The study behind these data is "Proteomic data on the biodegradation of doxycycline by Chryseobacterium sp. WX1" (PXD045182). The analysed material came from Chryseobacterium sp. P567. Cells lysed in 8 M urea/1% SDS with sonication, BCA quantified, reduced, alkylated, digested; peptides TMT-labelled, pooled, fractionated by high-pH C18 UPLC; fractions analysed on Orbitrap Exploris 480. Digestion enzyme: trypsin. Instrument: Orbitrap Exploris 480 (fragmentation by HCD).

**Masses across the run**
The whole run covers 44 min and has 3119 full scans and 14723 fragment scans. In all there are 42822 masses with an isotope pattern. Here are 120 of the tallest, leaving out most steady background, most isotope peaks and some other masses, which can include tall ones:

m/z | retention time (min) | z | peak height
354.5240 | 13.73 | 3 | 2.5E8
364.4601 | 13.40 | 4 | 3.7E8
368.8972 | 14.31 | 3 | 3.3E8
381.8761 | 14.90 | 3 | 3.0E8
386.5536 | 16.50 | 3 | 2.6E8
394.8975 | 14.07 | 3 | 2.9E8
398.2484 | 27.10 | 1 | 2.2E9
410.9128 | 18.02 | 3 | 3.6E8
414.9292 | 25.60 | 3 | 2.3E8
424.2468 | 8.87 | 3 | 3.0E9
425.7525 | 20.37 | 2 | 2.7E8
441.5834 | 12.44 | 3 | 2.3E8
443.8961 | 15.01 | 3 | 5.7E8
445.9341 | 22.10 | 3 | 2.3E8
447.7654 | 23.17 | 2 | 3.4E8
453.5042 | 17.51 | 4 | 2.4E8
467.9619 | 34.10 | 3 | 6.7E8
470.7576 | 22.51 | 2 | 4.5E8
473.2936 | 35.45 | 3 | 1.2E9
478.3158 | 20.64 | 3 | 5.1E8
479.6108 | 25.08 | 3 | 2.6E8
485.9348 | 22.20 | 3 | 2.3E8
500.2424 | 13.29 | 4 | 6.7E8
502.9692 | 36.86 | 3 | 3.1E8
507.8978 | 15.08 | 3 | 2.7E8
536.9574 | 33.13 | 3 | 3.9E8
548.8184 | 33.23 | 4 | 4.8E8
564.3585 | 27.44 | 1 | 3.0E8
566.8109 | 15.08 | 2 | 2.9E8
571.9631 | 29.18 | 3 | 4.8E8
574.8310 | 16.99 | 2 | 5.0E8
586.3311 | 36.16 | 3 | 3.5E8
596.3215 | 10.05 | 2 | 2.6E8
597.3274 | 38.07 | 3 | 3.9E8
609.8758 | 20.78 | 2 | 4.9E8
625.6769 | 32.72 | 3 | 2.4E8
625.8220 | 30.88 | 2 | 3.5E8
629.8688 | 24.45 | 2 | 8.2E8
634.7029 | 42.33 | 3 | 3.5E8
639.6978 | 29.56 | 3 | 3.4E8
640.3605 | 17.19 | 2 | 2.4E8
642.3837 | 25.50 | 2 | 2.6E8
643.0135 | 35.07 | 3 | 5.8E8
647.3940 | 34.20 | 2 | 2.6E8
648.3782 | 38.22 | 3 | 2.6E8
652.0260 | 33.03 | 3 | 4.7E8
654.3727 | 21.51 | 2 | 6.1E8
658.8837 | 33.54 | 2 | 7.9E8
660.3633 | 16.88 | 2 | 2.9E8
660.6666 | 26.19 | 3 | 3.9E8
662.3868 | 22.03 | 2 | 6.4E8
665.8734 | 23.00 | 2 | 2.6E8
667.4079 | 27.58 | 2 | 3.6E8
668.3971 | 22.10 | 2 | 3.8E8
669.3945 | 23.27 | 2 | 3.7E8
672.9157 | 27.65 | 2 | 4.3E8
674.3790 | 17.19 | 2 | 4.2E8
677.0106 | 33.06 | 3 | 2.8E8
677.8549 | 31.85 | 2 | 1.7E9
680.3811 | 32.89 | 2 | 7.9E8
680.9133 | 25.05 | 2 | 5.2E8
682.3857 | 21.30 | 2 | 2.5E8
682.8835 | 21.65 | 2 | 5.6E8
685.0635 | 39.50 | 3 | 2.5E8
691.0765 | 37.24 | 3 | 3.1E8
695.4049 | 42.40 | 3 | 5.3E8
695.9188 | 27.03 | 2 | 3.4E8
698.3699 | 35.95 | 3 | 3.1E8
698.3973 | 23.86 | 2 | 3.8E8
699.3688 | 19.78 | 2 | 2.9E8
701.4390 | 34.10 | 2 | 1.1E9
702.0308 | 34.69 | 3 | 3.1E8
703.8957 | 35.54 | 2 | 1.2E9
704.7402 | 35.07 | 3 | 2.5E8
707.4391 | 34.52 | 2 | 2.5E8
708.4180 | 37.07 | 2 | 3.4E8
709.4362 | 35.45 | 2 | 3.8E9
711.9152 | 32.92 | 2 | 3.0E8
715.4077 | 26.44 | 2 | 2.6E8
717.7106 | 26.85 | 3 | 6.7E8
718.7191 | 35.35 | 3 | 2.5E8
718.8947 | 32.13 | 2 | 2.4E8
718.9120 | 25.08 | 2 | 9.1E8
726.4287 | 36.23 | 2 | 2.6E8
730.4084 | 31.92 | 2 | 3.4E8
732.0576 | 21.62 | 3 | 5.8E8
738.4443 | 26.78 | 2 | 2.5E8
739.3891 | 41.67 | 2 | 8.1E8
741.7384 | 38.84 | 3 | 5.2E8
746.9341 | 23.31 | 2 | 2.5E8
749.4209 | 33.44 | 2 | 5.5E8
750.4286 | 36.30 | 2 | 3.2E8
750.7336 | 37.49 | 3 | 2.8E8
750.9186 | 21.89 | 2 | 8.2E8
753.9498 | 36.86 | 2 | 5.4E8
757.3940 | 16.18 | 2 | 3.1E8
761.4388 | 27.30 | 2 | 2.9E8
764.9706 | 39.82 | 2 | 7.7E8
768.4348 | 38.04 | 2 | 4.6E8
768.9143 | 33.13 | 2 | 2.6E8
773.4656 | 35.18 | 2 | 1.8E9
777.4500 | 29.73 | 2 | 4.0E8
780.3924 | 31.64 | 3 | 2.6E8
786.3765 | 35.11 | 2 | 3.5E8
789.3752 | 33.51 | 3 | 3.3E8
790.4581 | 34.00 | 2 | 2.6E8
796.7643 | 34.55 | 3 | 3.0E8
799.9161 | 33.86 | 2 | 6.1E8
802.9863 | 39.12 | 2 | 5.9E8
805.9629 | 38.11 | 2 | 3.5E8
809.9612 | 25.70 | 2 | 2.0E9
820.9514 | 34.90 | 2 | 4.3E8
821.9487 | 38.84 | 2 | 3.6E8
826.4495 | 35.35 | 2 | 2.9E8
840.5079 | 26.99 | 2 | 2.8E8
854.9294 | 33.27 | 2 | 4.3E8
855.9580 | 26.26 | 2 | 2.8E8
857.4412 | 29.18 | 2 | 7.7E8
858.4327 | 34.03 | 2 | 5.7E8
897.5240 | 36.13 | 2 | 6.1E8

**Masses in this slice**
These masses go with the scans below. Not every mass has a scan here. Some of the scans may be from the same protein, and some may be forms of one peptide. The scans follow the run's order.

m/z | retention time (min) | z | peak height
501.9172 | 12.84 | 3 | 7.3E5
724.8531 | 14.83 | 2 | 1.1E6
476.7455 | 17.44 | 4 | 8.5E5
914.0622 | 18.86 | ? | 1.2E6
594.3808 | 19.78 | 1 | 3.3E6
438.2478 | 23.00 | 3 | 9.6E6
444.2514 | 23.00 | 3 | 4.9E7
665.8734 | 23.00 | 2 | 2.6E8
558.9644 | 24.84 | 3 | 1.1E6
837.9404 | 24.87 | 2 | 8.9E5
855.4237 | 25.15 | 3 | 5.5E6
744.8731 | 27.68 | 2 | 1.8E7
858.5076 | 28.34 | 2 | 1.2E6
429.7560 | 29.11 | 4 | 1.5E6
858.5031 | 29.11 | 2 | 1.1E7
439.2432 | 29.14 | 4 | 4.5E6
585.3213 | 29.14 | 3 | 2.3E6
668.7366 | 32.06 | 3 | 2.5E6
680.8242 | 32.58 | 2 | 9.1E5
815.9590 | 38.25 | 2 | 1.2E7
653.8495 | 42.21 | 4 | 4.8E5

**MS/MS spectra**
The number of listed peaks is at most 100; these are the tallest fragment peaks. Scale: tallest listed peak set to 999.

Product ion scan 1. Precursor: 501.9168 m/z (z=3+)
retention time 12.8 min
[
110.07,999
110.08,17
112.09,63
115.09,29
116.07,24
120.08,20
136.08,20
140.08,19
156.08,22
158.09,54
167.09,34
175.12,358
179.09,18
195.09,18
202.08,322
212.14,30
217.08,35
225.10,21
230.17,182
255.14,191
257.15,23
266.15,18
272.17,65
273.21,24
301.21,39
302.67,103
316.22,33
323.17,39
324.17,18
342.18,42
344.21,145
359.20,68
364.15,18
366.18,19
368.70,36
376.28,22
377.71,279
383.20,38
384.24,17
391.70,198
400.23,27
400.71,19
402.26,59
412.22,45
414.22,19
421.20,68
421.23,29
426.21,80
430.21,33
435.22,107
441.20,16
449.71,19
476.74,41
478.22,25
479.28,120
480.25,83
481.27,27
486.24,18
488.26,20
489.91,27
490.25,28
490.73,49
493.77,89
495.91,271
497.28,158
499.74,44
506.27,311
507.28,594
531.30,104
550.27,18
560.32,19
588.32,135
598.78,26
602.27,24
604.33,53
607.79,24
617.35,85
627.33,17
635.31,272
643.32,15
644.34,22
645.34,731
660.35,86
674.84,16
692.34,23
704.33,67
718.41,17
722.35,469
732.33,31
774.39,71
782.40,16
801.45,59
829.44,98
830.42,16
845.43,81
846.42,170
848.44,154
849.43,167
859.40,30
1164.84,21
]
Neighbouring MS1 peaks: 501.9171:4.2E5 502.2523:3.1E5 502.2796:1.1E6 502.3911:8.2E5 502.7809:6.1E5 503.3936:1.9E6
Marked peaks:
| m/z | ion |
|---|---|
| 175.12 | y1 |
| 272.17 | y2 |
| 359.20 | y3 |
| 506.27 | y4 |
| 635.31 | y5 |
| 722.35 | y6 |
| 859.40 | y7 |
| 430.21 | y7 2+ |
| 602.27 | y11 2+ |
| 301.21 | b1 |
| 402.26 | b2 |
| 531.30 | b3 |
| 588.32 | b4 |
| 645.34 | b5 |
| 782.40 | b6 |
| 391.70 | b6 2+ |
| 435.22 | b7 2+ |
| 499.74 | b8 2+ |
| 158.09 | y1-NH3 |
| 255.14 | y2-NH3 |
| 342.18 | y3-NH3 |
| 488.26 | y4-H2O |
| 704.33 | y6-H2O |
| 421.20 | y7-H2O 2+ |
| 449.71 | y8-H2O 2+ |
| 478.22 | y9-H2O 2+ |
| 384.24 | b2-H2O |
| 627.33 | b5-H2O |
| 426.21 | b7-H2O 2+ |
| 490.73 | b8-H2O 2+ |
| 607.79 | b10-H2O 2+ |
| 273.21 | a1 |
| 560.32 | a4 |
| 495.91 | p-H2O 3+ |
| 167.09 | int. GH-CO |
| 195.09 | int. GH |
| 217.08 | int. SE |
| 225.10 | int. HS |
| 364.15 | int. SEF |
| 110.07 | imm(H) |
| 112.09 | imm(R-NH3) |
| 120.08 | imm(F) |
| 230.17 | tag ion |
Likeliest peptide: (tmt)-ATEGGHSEFSPR
Match confidence: firm
From: Glucokinase (EU348_16205, A0A411DQJ4, Chryseobacterium indologenes)

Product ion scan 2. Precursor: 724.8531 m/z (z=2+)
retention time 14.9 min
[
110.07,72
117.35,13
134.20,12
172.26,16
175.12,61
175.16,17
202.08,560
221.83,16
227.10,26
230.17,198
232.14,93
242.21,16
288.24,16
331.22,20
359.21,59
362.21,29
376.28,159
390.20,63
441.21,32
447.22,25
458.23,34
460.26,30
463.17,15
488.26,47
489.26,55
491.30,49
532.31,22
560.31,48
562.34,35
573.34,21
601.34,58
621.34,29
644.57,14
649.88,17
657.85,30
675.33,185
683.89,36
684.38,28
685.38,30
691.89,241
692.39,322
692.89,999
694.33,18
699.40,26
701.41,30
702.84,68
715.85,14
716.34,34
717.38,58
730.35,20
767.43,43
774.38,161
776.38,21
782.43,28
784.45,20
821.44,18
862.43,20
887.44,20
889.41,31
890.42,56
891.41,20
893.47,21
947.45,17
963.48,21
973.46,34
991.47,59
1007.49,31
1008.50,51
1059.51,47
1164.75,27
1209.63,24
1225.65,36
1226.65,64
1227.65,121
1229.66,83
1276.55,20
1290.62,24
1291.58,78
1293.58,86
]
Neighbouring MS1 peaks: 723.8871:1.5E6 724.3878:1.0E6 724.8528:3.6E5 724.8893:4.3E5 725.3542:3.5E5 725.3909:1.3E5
Marked peaks:
| m/z | ion |
|---|---|
| 175.12 | y1 |
| 232.14 | y2 |
| 458.23 | y4 |
| 774.38 | y7 |
| 889.41 | y8 |
| 1059.51 | y10 |
| 390.20 | b1 |
| 447.22 | b2 |
| 560.31 | b3 |
| 675.33 | b4 |
| 776.38 | b5 |
| 890.42 | b6 |
| 991.47 | b7 |
| 441.21 | y4-NH3 |
| 973.46 | b7-H2O |
| 362.21 | a1 |
| 532.31 | a3 |
| 862.43 | a6 |
| 963.48 | a7 |
| 715.85 | p-H2O 2+ |
| 716.34 | p-NH3 2+ |
| 230.17 | tag ion |
Likeliest peptide: (tmt)-C(cam)GIDTNTPEGR
Match confidence: firm
From: TetR/AcrR family transcriptional regulator (EU348_01020, A0A411DHK0, Chryseobacterium indologenes)

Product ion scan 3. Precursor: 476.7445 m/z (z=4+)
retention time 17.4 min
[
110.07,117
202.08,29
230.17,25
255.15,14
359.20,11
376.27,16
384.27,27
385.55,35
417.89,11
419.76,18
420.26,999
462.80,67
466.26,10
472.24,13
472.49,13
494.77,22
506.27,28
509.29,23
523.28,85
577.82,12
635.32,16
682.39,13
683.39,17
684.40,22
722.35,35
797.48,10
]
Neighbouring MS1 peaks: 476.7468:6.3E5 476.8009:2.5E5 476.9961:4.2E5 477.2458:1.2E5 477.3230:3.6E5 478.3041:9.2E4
Compared with scan 1, this peptide measures about 400.22 Da heavier. Recurring here: that scan's y3, y4, y5 and y6.
Marked peaks:
| m/z | ion |
|---|---|
| 359.20 | y3 |
| 506.27 | y4 |
| 635.32 | y5 |
| 722.35 | y6 |
| 466.26 | b6 2+ |
| 494.77 | b7 2+ |
| 523.28 | b8 2+ |
| 255.15 | y2-NH3 |
| 684.40 | b4-NH3 |
| 472.24 | p-H2O 4+ |
| 472.49 | p-NH3 4+ |
| 110.07 | imm(H) |
| 230.17 | tag ion |
Likeliest peptide: (tmt)-RPFATEGGHSEFSPR
Match confidence: firm
From: Glucokinase (EU348_16205, A0A411DQJ4, Chryseobacterium indologenes)

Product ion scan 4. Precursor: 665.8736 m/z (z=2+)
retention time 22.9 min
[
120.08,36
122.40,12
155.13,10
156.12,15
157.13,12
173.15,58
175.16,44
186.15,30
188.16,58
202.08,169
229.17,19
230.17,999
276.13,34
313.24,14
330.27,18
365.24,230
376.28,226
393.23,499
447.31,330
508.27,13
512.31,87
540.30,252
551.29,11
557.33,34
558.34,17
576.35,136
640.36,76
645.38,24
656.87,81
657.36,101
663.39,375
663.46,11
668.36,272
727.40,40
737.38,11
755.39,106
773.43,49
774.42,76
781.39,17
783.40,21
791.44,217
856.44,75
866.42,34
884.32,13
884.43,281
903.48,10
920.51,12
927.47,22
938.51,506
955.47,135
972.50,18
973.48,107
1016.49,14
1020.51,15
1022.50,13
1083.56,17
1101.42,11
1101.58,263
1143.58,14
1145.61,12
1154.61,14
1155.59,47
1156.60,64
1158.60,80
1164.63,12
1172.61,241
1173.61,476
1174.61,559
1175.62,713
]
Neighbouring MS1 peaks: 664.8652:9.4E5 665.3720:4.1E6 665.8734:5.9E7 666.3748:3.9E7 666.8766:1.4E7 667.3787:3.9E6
Marked peaks:
| m/z | ion |
|---|---|
| 376.28 | y1 |
| 447.31 | y2 |
| 576.35 | y3 |
| 663.39 | y4 |
| 791.44 | y5 |
| 938.51 | y6 |
| 393.23 | b1 |
| 540.30 | b2 |
| 668.36 | b3 |
| 755.39 | b4 |
| 884.43 | b5 |
| 955.47 | b6 |
| 558.34 | y3-H2O |
| 645.38 | y4-H2O |
| 773.43 | y5-H2O |
| 774.42 | y5-NH3 |
| 920.51 | y6-H2O |
| 737.38 | b4-H2O |
| 866.42 | b5-H2O |
| 365.24 | a1 |
| 512.31 | a2 |
| 640.36 | a3 |
| 727.40 | a4 |
| 856.44 | a5 |
| 927.47 | a6 |
| 656.87 | p-H2O 2+ |
| 657.36 | p-NH3 2+ |
| 276.13 | int. FQ |
| 120.08 | imm(F) |
| 230.17 | tag ion |
Likeliest peptide: (tmt)-YFQSEAK(tmt)
Match confidence: firm
From: Inosine-5'-monophosphate dehydrogenase (guaB, A0A411DHV2, Chryseobacterium indologenes)

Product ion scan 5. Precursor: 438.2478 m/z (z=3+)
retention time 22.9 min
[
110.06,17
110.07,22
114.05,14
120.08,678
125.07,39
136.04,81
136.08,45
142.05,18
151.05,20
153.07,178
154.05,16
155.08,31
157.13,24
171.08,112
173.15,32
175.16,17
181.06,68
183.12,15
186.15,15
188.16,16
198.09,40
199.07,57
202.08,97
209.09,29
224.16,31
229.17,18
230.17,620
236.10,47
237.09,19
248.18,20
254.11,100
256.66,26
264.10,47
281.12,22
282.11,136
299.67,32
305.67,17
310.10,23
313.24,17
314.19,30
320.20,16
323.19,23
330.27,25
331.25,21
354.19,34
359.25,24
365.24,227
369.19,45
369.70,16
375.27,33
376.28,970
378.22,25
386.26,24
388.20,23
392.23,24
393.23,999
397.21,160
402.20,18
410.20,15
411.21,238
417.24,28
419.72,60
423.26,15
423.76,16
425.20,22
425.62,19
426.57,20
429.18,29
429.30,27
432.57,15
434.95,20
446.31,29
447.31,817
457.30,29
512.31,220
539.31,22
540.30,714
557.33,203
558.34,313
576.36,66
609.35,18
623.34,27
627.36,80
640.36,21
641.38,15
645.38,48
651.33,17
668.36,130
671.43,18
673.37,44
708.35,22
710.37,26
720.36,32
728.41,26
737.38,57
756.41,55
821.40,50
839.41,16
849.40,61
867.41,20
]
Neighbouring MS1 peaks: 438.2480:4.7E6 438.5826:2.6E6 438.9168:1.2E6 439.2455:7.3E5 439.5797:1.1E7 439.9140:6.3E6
Against scan 4, the neutral mass is about 18.01 Da lighter. Shared peaks include scan 4's b1, b2, b3, y1, y2 and y3. Shifted by that mass: that scan's b4 to 737.38, y4 to 645.38.
Marked peaks:
| m/z | ion |
|---|---|
| 376.28 | y1 |
| 447.31 | y2 |
| 224.16 | y2 2+ |
| 576.36 | y3 |
| 645.38 | y4 |
| 323.19 | y4 2+ |
| 393.23 | b1 |
| 540.30 | b2 |
| 668.36 | b3 |
| 737.38 | b4 |
| 359.25 | y1-NH3 |
| 429.30 | y2-H2O |
| 558.34 | y3-H2O |
| 627.36 | y4-H2O |
| 314.19 | y4-H2O 2+ |
| 756.41 | y5-NH3 |
| 378.22 | y5-H2O 2+ |
| 651.33 | b3-NH3 |
| 720.36 | b4-NH3 |
| 849.40 | b5-NH3 |
| 365.24 | a1 |
| 512.31 | a2 |
| 640.36 | a3 |
| 432.57 | p-NH3 3+ |
| 171.08 | int. S(-h2o)E-CO |
| 181.06 | int. S(-h2o)E-H2O |
| 198.09 | int. QS(-h2o) |
| 199.07 | int. S(-h2o)E |
| 120.08 | imm(F) |
| 136.08 | imm(Y) |
| 230.17 | tag ion |
Likeliest peptide: (tmt)-YFQS(-h2o)EAK(tmt)
Match confidence: good
From: Inosine-5'-monophosphate dehydrogenase (guaB, A0A411DHV2, Chryseobacterium indologenes)

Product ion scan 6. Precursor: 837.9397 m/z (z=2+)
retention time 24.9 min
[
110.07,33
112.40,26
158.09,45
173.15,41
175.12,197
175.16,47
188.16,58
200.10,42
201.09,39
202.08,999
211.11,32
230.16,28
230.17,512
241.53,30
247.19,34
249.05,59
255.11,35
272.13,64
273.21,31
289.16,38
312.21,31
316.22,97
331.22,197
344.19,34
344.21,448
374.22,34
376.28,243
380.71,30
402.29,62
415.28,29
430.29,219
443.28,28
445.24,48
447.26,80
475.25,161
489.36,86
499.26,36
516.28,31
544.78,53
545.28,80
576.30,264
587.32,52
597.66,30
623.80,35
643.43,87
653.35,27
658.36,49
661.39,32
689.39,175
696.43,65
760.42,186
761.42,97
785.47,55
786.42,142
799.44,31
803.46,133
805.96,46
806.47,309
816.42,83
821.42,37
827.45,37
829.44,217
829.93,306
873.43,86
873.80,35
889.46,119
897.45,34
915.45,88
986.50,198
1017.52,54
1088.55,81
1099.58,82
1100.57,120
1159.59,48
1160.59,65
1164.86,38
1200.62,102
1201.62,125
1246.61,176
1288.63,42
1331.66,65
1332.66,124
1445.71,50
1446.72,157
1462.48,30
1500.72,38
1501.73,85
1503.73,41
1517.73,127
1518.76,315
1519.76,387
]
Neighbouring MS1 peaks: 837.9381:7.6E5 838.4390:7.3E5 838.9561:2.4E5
Marked peaks:
| m/z | ion |
|---|---|
| 175.12 | y1 |
| 289.16 | y2 |
| 516.28 | y4 |
| 587.32 | y5 |
| 658.36 | y6 |
| 786.42 | y7 |
| 915.45 | y8 |
| 986.50 | y9 |
| 1099.58 | y10 |
| 1200.62 | y11 |
| 1331.66 | y12 |
| 344.21 | b1 |
| 475.25 | b2 |
| 576.30 | b3 |
| 689.39 | b4 |
| 760.42 | b5 |
| 889.46 | b6 |
| 1017.52 | b7 |
| 1088.55 | b8 |
| 1159.59 | b9 |
| 158.09 | y1-NH3 |
| 272.13 | y2-NH3 |
| 499.26 | y4-NH3 |
| 897.45 | y8-H2O |
| 316.22 | a1 |
| 447.26 | a2 |
| 661.39 | a4 |
| 829.44 | p-NH3 2+ |
| 230.17 | tag ion |
| 829.93 | p-NH3 2+ 13C |
| 1160.59 | b9 13C |
| 1201.62 | y11 13C |
Likeliest peptide: (tmt)-NMTIAEQAAQVNR
Match confidence: firm
From: Inosine-5'-monophosphate dehydrogenase (guaB, A0A411DHV2, Chryseobacterium indologenes)

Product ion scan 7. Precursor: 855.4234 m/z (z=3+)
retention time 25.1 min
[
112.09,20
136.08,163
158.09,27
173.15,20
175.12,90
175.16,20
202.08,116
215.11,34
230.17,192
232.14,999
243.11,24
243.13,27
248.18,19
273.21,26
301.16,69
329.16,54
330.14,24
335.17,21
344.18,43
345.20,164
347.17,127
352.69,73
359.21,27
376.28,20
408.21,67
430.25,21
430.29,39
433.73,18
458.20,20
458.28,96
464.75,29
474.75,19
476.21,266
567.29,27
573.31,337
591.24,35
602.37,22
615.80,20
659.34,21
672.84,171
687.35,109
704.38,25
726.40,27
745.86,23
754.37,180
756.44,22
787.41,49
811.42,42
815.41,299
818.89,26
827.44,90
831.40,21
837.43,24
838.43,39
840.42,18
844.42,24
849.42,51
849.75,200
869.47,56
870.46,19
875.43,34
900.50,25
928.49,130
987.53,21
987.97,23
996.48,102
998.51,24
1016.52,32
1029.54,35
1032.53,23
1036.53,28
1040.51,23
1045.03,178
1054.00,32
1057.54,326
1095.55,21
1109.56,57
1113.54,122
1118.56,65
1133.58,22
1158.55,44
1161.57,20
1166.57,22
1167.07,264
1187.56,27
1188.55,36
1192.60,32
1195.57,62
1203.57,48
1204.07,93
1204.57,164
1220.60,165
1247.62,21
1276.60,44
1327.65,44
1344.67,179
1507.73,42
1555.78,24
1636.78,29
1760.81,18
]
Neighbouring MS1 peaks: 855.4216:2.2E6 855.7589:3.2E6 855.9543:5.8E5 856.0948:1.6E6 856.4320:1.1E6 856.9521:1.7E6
Marked peaks:
| m/z | ion |
|---|---|
| 175.12 | y1 |
| 232.14 | y2 |
| 347.17 | y3 |
| 476.21 | y4 |
| 591.24 | y5 |
| 474.75 | y6 2+ |
| 1133.58 | y8 |
| 567.29 | y8 2+ |
| 1247.62 | y9 |
| 1344.67 | y10 |
| 672.84 | y10 2+ |
| 1507.73 | y11 |
| 754.37 | y11 2+ |
| 1636.78 | y12 |
| 818.89 | y12 2+ |
| 875.43 | y13 2+ |
| 996.48 | y15 2+ |
| 1054.00 | y16 2+ |
| 345.20 | b1 |
| 458.28 | b2 |
| 573.31 | b3 |
| 687.35 | b4 |
| 815.41 | b5 |
| 928.49 | b6 |
| 1057.54 | b7 |
| 1220.60 | b8 |
| 987.53 | b13 2+ |
| 1045.03 | b14 2+ |
| 1109.56 | b15 2+ |
| 1167.07 | b16 2+ |
| 158.09 | y1-NH3 |
| 215.11 | y2-NH3 |
| 329.16 | y3-H2O |
| 330.14 | y3-NH3 |
| 458.20 | y4-H2O |
| 615.80 | y9-NH3 2+ |
| 1327.65 | y10-NH3 |
| 745.86 | y11-NH3 2+ |
| 987.97 | y15-NH3 2+ |
| 1040.51 | b7-NH3 |
| 1203.57 | b8-NH3 |
| 1036.53 | b14-NH3 2+ |
| 1158.55 | b16-NH3 2+ |
| 430.29 | a2 |
| 787.41 | a5 |
| 900.50 | a6 |
| 1029.54 | a7 |
| 1192.60 | a8 |
| 849.42 | p-H2O 3+ |
| 849.75 | p-NH3 3+ |
| 243.11 | int. NQ |
| 243.13 | int. LE |
| 869.47 | int. PNANK(tmt)D |
| 112.09 | imm(R-NH3) |
| 136.08 | imm(Y) |
| 230.17 | tag ion |
Likeliest peptide: (tmt)-DIDNQLEYPNANK(tmt)DQ(deam)N(deam)GR
Match confidence: firm
From: Inosine-5'-monophosphate dehydrogenase (guaB, A0A411DHV2, Chryseobacterium indologenes)

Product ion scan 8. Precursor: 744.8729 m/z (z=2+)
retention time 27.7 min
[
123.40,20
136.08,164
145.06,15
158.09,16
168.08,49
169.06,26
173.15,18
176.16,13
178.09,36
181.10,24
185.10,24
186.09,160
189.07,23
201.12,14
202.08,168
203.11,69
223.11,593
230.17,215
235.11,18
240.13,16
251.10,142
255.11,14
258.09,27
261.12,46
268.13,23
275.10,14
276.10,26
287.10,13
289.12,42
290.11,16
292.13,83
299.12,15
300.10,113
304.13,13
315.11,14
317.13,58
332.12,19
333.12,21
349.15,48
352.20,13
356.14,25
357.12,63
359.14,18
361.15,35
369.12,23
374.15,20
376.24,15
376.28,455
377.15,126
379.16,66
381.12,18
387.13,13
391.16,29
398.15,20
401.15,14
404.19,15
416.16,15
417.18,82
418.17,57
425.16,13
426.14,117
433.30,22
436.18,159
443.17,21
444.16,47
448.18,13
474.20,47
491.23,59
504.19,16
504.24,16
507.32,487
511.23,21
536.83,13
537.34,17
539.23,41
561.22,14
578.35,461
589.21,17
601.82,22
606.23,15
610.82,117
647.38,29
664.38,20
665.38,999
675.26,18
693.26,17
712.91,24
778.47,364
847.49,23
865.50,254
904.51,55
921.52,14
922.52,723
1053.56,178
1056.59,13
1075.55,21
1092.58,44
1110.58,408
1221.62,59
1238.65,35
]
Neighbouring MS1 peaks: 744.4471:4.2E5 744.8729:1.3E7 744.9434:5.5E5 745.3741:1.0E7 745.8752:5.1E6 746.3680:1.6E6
Marked peaks:
| m/z | ion |
|---|---|
| 376.28 | y1 |
| 507.32 | y2 |
| 578.35 | y3 |
| 665.38 | y4 |
| 778.47 | y5 |
| 865.50 | y6 |
| 922.52 | y7 |
| 1053.56 | y8 |
| 1110.58 | y9 |
| 1238.65 | y10 |
| 251.10 | b2 |
| 379.16 | b3 |
| 436.18 | b4 |
| 647.38 | y4-H2O |
| 847.49 | y6-H2O |
| 904.51 | y7-H2O |
| 1092.58 | y9-H2O |
| 1221.62 | y10-NH3 |
| 610.82 | y10-H2O 2+ |
| 361.15 | b3-H2O |
| 418.17 | b4-H2O |
| 606.23 | b6-H2O |
| 693.26 | b7-H2O |
| 223.11 | a2 |
| 145.06 | int. GS |
| 158.09 | int. QG-CO |
| 186.09 | int. QG |
| 189.07 | int. GM |
| 201.12 | int. SL |
| 258.09 | int. MGS-H2O |
| 276.10 | int. MGS |
| 292.13 | int. YQ |
| 317.13 | int. QGM |
| 333.12 | int. GMGS |
| 349.15 | int. YQG |
| 374.15 | int. QGMG |
| 136.08 | imm(Y) |
| 230.17 | tag ion |
Likeliest peptide: SYQGMGSLSAMK(tmt)
Match confidence: firm
From: Inosine-5'-monophosphate dehydrogenase (guaB, A0A411DHV2, Chryseobacterium indologenes)

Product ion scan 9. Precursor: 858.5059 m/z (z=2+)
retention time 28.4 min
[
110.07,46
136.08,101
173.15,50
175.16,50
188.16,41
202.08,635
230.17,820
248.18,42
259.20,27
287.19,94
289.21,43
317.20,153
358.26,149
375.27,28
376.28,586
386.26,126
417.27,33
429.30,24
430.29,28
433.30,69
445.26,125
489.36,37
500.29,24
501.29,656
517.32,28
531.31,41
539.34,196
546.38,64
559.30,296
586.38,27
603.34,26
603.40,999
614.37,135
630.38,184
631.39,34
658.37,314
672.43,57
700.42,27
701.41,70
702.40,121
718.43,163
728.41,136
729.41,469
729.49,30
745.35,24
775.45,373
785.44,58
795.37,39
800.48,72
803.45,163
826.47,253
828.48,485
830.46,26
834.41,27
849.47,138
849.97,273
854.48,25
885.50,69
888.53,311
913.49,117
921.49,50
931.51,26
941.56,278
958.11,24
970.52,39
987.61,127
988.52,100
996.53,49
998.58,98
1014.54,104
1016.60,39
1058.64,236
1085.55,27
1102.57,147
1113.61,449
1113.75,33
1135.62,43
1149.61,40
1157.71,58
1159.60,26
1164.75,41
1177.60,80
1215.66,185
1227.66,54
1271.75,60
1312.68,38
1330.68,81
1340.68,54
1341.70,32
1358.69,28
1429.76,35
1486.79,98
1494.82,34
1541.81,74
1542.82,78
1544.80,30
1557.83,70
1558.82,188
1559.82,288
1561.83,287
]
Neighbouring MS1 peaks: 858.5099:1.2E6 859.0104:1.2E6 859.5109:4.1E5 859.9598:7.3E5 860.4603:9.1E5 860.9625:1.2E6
Marked peaks:
| m/z | ion |
|---|---|
| 376.28 | y1 |
| 489.36 | y2 |
| 546.38 | y3 |
| 603.40 | y4 |
| 718.43 | y5 |
| 775.45 | y6 |
| 888.53 | y7 |
| 987.61 | y8 |
| 1058.64 | y9 |
| 1157.71 | y10 |
| 1271.75 | y11 |
| 317.20 | b1 |
| 445.26 | b2 |
| 559.30 | b3 |
| 658.37 | b4 |
| 729.41 | b5 |
| 828.48 | b6 |
| 941.56 | b7 |
| 998.58 | b8 |
| 1113.61 | b9 |
| 1227.66 | b11 |
| 358.26 | y1-H2O |
| 586.38 | y4-NH3 |
| 289.21 | a1 |
| 417.27 | a2 |
| 531.31 | a3 |
| 630.38 | a4 |
| 701.41 | a5 |
| 800.48 | a6 |
| 230.17 | tag ion |
Likeliest peptide: (tmt)-SQNVAVIGDGGIK(tmt)
Match confidence: firm
From: Inosine-5'-monophosphate dehydrogenase (guaB, A0A411DHV2, Chryseobacterium indologenes)
Likely interfering peptide: (tmt)-GVDINGQTYYK(tmt) (2+, m/z 858.47): b2 386.26, b3 501.29, y2 539.34, b4 614.37, y3 702.40, b5 728.41, b6 785.44, y4 803.45, y5 931.51, y6 988.52, b8 1014.54, y7 1102.57, b9 1177.60, y8 1215.66, y9 1330.68, y10 1429.76

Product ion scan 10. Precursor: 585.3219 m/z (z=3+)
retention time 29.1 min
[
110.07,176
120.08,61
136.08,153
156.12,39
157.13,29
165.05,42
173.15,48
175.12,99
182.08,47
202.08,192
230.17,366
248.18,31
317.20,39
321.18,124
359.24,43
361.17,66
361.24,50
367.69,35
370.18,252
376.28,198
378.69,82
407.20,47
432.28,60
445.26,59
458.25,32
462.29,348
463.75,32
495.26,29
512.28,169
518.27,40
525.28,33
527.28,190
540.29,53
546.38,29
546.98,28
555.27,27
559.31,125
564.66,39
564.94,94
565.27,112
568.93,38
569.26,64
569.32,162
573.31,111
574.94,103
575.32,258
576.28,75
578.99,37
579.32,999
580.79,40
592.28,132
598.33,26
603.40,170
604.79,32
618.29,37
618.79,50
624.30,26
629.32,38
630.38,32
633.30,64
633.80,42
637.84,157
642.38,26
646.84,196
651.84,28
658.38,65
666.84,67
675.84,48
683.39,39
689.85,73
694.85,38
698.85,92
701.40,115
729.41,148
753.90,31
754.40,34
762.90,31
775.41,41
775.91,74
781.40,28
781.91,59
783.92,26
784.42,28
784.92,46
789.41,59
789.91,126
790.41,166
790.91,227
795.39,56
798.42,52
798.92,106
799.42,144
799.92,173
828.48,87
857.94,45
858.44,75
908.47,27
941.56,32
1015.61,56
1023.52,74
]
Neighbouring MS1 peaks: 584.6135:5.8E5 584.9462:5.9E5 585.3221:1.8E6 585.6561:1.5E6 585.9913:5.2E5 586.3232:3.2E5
Relative to scan 9, the neutral mass is about 37.95 Da heavier. Recurring here: that scan's b3, b4, b5, b6, b7, y1, y3 and y4.
Marked peaks:
| m/z | ion |
|---|---|
| 376.28 | y1 |
| 546.38 | y3 |
| 603.40 | y4 |
| 378.69 | y5 2+ |
| 407.20 | y6 2+ |
| 463.75 | y7 2+ |
| 598.33 | y10 2+ |
| 317.20 | b1 |
| 445.26 | b2 |
| 559.31 | b3 |
| 658.38 | b4 |
| 729.41 | b5 |
| 828.48 | b6 |
| 941.56 | b7 |
| 370.18 | y5-NH3 2+ |
| 795.39 | y6-H2O |
| 908.47 | y7-H2O |
| 646.84 | y11-NH3 2+ |
| 630.38 | a4 |
| 579.32 | p-H2O 3+ |
| 230.17 | tag ion |
Likeliest peptide: (tmt)-SQNVAVIGDGGIK(tmt) and a calcium ion in place of two protons (+37.947 Da), position not fixed by the fragments
Match confidence: good
From: Inosine-5'-monophosphate dehydrogenase (guaB, A0A411DHV2, Chryseobacterium indologenes)

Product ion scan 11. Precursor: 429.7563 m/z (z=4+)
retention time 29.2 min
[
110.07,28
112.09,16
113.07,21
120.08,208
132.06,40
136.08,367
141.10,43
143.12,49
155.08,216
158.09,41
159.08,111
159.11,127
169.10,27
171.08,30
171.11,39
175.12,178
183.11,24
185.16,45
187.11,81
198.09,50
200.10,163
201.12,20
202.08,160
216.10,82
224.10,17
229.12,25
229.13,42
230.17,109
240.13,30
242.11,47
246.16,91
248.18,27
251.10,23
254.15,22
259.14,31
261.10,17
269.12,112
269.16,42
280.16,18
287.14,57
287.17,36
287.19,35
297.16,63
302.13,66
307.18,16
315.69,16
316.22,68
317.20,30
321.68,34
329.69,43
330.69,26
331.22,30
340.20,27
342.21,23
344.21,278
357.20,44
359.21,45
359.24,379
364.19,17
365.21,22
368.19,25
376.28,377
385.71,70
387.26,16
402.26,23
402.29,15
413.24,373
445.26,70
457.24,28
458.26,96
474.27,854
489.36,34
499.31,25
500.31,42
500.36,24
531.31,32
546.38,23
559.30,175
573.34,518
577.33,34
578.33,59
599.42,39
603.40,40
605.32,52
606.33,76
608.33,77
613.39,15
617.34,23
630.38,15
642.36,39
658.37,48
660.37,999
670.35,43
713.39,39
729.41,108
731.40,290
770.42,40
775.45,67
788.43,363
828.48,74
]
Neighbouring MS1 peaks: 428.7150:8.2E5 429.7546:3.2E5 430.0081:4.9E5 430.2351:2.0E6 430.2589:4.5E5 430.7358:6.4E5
The same neutral mass as scan 9, at another charge. The peaks in common include that scan's b4, b5, b6, y1, y2, y3, y4 and y6.
Marked peaks:
| m/z | ion |
|---|---|
| 376.28 | y1 |
| 489.36 | y2 |
| 546.38 | y3 |
| 603.40 | y4 |
| 775.45 | y6 |
| 317.20 | b1 |
| 445.26 | b2 |
| 559.30 | b3 |
| 658.37 | b4 |
| 729.41 | b5 |
| 828.48 | b6 |
| 531.31 | a3 |
| 630.38 | a4 |
| 230.17 | tag ion |
Likeliest peptide: (tmt)-SQNVAVIGDGGIK(tmt)
Match confidence: good
From: Inosine-5'-monophosphate dehydrogenase (guaB, A0A411DHV2, Chryseobacterium indologenes)

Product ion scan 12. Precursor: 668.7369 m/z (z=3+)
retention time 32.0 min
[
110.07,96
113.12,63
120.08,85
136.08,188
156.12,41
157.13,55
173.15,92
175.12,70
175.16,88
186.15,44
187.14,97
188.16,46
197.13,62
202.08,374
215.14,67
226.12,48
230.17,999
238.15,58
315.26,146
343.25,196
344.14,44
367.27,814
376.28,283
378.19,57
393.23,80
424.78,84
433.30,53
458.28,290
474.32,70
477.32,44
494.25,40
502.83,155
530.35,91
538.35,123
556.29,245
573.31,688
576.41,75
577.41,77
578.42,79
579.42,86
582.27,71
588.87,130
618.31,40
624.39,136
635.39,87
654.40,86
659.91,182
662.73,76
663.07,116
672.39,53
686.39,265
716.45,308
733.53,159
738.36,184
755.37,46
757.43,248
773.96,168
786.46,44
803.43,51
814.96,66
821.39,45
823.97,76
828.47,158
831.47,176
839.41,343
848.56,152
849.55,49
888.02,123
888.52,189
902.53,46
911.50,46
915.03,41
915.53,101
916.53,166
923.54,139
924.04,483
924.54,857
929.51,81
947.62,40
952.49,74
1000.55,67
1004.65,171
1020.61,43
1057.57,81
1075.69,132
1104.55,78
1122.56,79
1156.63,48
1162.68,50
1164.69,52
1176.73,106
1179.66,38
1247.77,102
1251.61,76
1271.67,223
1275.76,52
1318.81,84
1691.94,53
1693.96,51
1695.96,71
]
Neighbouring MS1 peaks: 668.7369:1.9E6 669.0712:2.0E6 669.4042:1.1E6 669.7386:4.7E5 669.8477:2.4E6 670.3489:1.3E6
Marked peaks:
| m/z | ion |
|---|---|
| 376.28 | y1 |
| 733.53 | y2 |
| 367.27 | y2 2+ |
| 848.56 | y3 |
| 424.78 | y3 2+ |
| 947.62 | y4 |
| 474.32 | y4 2+ |
| 1004.65 | y5 |
| 502.83 | y5 2+ |
| 1075.69 | y6 |
| 538.35 | y6 2+ |
| 1176.73 | y7 |
| 588.87 | y7 2+ |
| 1247.77 | y8 |
| 624.39 | y8 2+ |
| 1318.81 | y9 |
| 659.91 | y9 2+ |
| 716.45 | y10 2+ |
| 773.96 | y11 2+ |
| 831.47 | y12 2+ |
| 343.25 | b1 |
| 458.28 | b2 |
| 573.31 | b3 |
| 686.39 | b4 |
| 757.43 | b5 |
| 828.47 | b6 |
| 929.51 | b7 |
| 1000.55 | b8 |
| 1057.57 | b9 |
| 1156.63 | b10 |
| 1271.67 | b11 |
| 814.96 | b12 2+ |
| 911.50 | b7-H2O |
| 315.26 | a1 |
| 662.73 | p-H2O 3+ |
| 344.14 | int. N(deam)DI |
| 230.17 | tag ion |
| 663.07 | p-H2O 3+ 13C |
Likeliest peptide: (tmt)-IN(deam)DIAATAGVDK(tmt)K(tmt)
Match confidence: firm
From: TetR/AcrR family transcriptional regulator (EU348_01020, A0A411DHK0, Chryseobacterium indologenes)

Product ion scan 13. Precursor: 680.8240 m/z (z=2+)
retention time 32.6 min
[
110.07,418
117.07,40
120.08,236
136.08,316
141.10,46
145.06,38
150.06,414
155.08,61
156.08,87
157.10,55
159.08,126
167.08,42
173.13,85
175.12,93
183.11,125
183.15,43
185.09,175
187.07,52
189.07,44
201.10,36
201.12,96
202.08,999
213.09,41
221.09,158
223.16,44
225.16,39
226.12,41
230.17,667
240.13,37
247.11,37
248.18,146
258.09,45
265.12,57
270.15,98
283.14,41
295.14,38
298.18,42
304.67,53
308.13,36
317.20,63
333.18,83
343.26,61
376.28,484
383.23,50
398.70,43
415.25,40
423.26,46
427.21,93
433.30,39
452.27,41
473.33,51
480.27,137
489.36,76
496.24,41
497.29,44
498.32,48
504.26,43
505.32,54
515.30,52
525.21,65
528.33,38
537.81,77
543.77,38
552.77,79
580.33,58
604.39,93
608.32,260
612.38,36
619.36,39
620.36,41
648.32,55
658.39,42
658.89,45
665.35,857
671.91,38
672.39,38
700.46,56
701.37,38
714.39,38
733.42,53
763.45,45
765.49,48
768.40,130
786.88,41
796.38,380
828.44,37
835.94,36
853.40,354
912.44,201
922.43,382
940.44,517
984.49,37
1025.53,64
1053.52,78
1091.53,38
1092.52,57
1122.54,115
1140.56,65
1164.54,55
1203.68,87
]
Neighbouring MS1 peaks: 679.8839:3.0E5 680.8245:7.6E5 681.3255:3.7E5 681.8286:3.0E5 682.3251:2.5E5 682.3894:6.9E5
Marked peaks:
| m/z | ion |
|---|---|
| 150.06 | y1 |
| 221.09 | y2 |
| 308.13 | y3 |
| 317.20 | b1 |
| 480.27 | b2 |
| 608.32 | b3 |
| 665.35 | b4 |
| 796.38 | b5 |
| 853.40 | b6 |
| 940.44 | b7 |
| 1053.52 | b8 |
| 1140.56 | b9 |
| 648.32 | b4-NH3 |
| 922.43 | b7-H2O |
| 1122.54 | b9-H2O |
| 452.27 | a2 |
| 580.33 | a3 |
| 912.44 | a7 |
| 1025.53 | a8 |
| 136.08 | imm(Y) |
| 230.17 | tag ion |
Likeliest peptide: (tmt)-SYQGMGSLSAM
Match confidence: firm
From: Inosine-5'-monophosphate dehydrogenase (guaB, A0A411DHV2, Chryseobacterium indologenes)

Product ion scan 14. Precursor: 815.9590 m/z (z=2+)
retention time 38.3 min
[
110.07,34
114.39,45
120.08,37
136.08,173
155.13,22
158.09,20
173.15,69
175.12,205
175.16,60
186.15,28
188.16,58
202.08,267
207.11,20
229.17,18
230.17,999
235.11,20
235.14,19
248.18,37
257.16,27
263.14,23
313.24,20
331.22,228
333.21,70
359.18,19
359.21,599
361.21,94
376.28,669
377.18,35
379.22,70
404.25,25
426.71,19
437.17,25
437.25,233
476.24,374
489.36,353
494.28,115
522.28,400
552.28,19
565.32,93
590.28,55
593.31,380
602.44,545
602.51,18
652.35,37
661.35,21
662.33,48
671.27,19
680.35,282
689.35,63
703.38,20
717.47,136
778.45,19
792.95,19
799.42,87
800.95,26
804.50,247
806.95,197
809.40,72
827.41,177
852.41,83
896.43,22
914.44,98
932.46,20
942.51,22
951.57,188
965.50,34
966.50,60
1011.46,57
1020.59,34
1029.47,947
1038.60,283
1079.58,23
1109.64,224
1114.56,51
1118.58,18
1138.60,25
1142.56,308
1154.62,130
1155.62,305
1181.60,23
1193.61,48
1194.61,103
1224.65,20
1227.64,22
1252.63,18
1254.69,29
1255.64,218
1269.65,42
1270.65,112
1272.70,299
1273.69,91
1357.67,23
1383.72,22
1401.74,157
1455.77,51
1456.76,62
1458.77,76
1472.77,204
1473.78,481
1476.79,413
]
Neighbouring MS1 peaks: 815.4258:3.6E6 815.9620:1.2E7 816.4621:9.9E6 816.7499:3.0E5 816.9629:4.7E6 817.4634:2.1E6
Marked peaks:
| m/z | ion |
|---|---|
| 376.28 | y1 |
| 489.36 | y2 |
| 602.44 | y3 |
| 717.47 | y4 |
| 804.50 | y5 |
| 951.57 | y6 |
| 1038.60 | y7 |
| 1109.64 | y8 |
| 1272.70 | y9 |
| 359.21 | b1 |
| 522.28 | b2 |
| 593.31 | b3 |
| 680.35 | b4 |
| 827.41 | b5 |
| 914.44 | b6 |
| 1029.47 | b7 |
| 1142.56 | b8 |
| 1255.64 | b9 |
| 1020.59 | y7-H2O |
| 1254.69 | y9-H2O |
| 662.33 | b4-H2O |
| 809.40 | b5-H2O |
| 896.43 | b6-H2O |
| 1011.46 | b7-H2O |
| 331.22 | a1 |
| 494.28 | a2 |
| 565.32 | a3 |
| 652.35 | a4 |
| 799.42 | a5 |
| 1114.56 | a8 |
| 1227.64 | a9 |
| 806.95 | p-H2O 2+ |
| 207.11 | int. YA-CO |
| 235.11 | int. YA |
| 437.17 | int. SFSD |
| 120.08 | imm(F) |
| 136.08 | imm(Y) |
| 230.17 | tag ion |
Likeliest peptide: (tmt)-EYASFSDILK(tmt)
Match confidence: firm
From: Glucokinase (EU348_16205, A0A411DQJ4, Chryseobacterium indologenes)

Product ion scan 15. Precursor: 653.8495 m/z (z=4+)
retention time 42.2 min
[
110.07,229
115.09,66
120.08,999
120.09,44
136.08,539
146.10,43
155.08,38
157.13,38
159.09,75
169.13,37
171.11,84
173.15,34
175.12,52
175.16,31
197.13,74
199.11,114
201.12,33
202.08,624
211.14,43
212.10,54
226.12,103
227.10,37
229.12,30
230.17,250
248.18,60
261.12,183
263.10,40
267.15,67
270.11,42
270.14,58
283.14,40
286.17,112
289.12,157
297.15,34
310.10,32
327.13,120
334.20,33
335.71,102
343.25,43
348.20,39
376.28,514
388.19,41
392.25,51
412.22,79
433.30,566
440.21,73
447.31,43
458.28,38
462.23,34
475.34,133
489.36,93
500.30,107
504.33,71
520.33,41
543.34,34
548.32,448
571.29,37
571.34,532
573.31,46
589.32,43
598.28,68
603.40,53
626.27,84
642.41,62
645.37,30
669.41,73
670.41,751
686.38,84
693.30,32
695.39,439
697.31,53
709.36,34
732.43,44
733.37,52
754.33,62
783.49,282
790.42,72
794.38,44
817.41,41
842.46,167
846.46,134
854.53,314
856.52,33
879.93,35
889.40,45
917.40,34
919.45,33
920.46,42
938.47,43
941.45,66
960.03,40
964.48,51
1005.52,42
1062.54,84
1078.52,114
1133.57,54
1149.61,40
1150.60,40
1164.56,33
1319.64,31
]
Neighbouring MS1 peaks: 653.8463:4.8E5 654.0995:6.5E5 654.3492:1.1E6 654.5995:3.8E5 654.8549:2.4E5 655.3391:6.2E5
Marked peaks:
| m/z | ion |
|---|---|
| 376.28 | y1 |
| 433.30 | y2 |
| 548.32 | y3 |
| 695.39 | y4 |
| 348.20 | y4 2+ |
| 842.46 | y5 |
| 1005.52 | y6 |
| 1062.54 | y7 |
| 1133.57 | y8 |
| 1319.64 | y10 |
| 879.93 | y15 2+ |
| 500.30 | b3 |
| 571.34 | b4 |
| 670.41 | b5 |
| 783.49 | b6 |
| 854.53 | b7 |
| 794.38 | y13-NH3 2+ |
| 642.41 | a5 |
| 155.08 | int. PG |
| 171.11 | int. VA |
| 226.12 | int. APG |
| 263.10 | int. FD |
| 270.11 | int. PGN(deam) |
| 327.13 | int. PGN(deam)G |
| 440.21 | int. PGN(deam)GL |
| 120.08 | imm(F) |
| 136.08 | imm(Y) |
| 230.17 | tag ion |
Likeliest peptide: (tmt)-GNVAVLAPGN(deam)GLGEAGYFFDGK(tmt)
Match confidence: good
From: Glucokinase (EU348_16205, A0A411DQJ4, Chryseobacterium indologenes)

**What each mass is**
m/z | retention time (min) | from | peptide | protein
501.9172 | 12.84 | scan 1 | (tmt)-ATEGGHSEFSPR | Glucokinase (A0A411DQJ4)
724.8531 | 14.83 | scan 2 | (tmt)-C(cam)GIDTNTPEGR | TetR/AcrR family transcriptional regulator (A0A411DHK0)
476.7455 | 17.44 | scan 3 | (tmt)-RPFATEGGHSEFSPR | Glucokinase (A0A411DQJ4)
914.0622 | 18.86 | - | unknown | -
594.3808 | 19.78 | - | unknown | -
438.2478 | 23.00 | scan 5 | (tmt)-YFQS(-h2o)EAK(tmt) | guaB
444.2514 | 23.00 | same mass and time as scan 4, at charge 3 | (tmt)-YFQSEAK(tmt) | guaB
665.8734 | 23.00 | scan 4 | (tmt)-YFQSEAK(tmt) | guaB
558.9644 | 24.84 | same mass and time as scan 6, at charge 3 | (tmt)-NMTIAEQAAQVNR | guaB
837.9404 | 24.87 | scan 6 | (tmt)-NMTIAEQAAQVNR | guaB
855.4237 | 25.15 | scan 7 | (tmt)-DIDNQLEYPNANK(tmt)DQ(deam)N(deam)GR | guaB
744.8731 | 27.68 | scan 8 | SYQGMGSLSAMK(tmt) | guaB
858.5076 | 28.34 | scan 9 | (tmt)-SQNVAVIGDGGIK(tmt) | guaB
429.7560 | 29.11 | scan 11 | (tmt)-SQNVAVIGDGGIK(tmt) | guaB
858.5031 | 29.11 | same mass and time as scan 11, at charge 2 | (tmt)-SQNVAVIGDGGIK(tmt) | guaB
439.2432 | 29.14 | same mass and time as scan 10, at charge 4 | (tmt)-SQNVAVIGDGGIK(tmt), carrying a calcium ion in place of two protons (+37.947 Da) at an undetermined site | guaB
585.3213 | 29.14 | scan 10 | (tmt)-SQNVAVIGDGGIK(tmt) with a calcium ion in place of two protons (+37.947 Da); the site is not settled | guaB
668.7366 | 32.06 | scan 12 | (tmt)-IN(deam)DIAATAGVDK(tmt)K(tmt) | TetR/AcrR family transcriptional regulator (A0A411DHK0)
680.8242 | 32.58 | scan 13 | (tmt)-SYQGMGSLSAM | guaB
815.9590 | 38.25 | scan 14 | (tmt)-EYASFSDILK(tmt) | Glucokinase (A0A411DQJ4)
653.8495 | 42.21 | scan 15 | (tmt)-GNVAVLAPGN(deam)GLGEAGYFFDGK(tmt) | Glucokinase (A0A411DQJ4)

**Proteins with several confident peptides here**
- Scans 1, 3, 14 and 15: 4 peptides of Glucokinase (EU348_16205, A0A411DQJ4, Chryseobacterium indologenes). These scans cover residues 58-67, 150-171 and 174-188 of its 349 residues.
- Scans 2 and 12: 2 peptides of TetR/AcrR family transcriptional regulator (EU348_01020, A0A411DHK0, Chryseobacterium indologenes). These scans cover residues 38-50 and 184-194 of its 212 residues.
- Scans 4, 5, 6, 7, 8, 9, 10, 11 and 13: 6 peptides of Inosine-5'-monophosphate dehydrogenase (guaB, A0A411DHV2, Chryseobacterium indologenes). These scans cover residues 76-88, 202-219, 332-344, 386-397 and 404-410 of its 486 residues.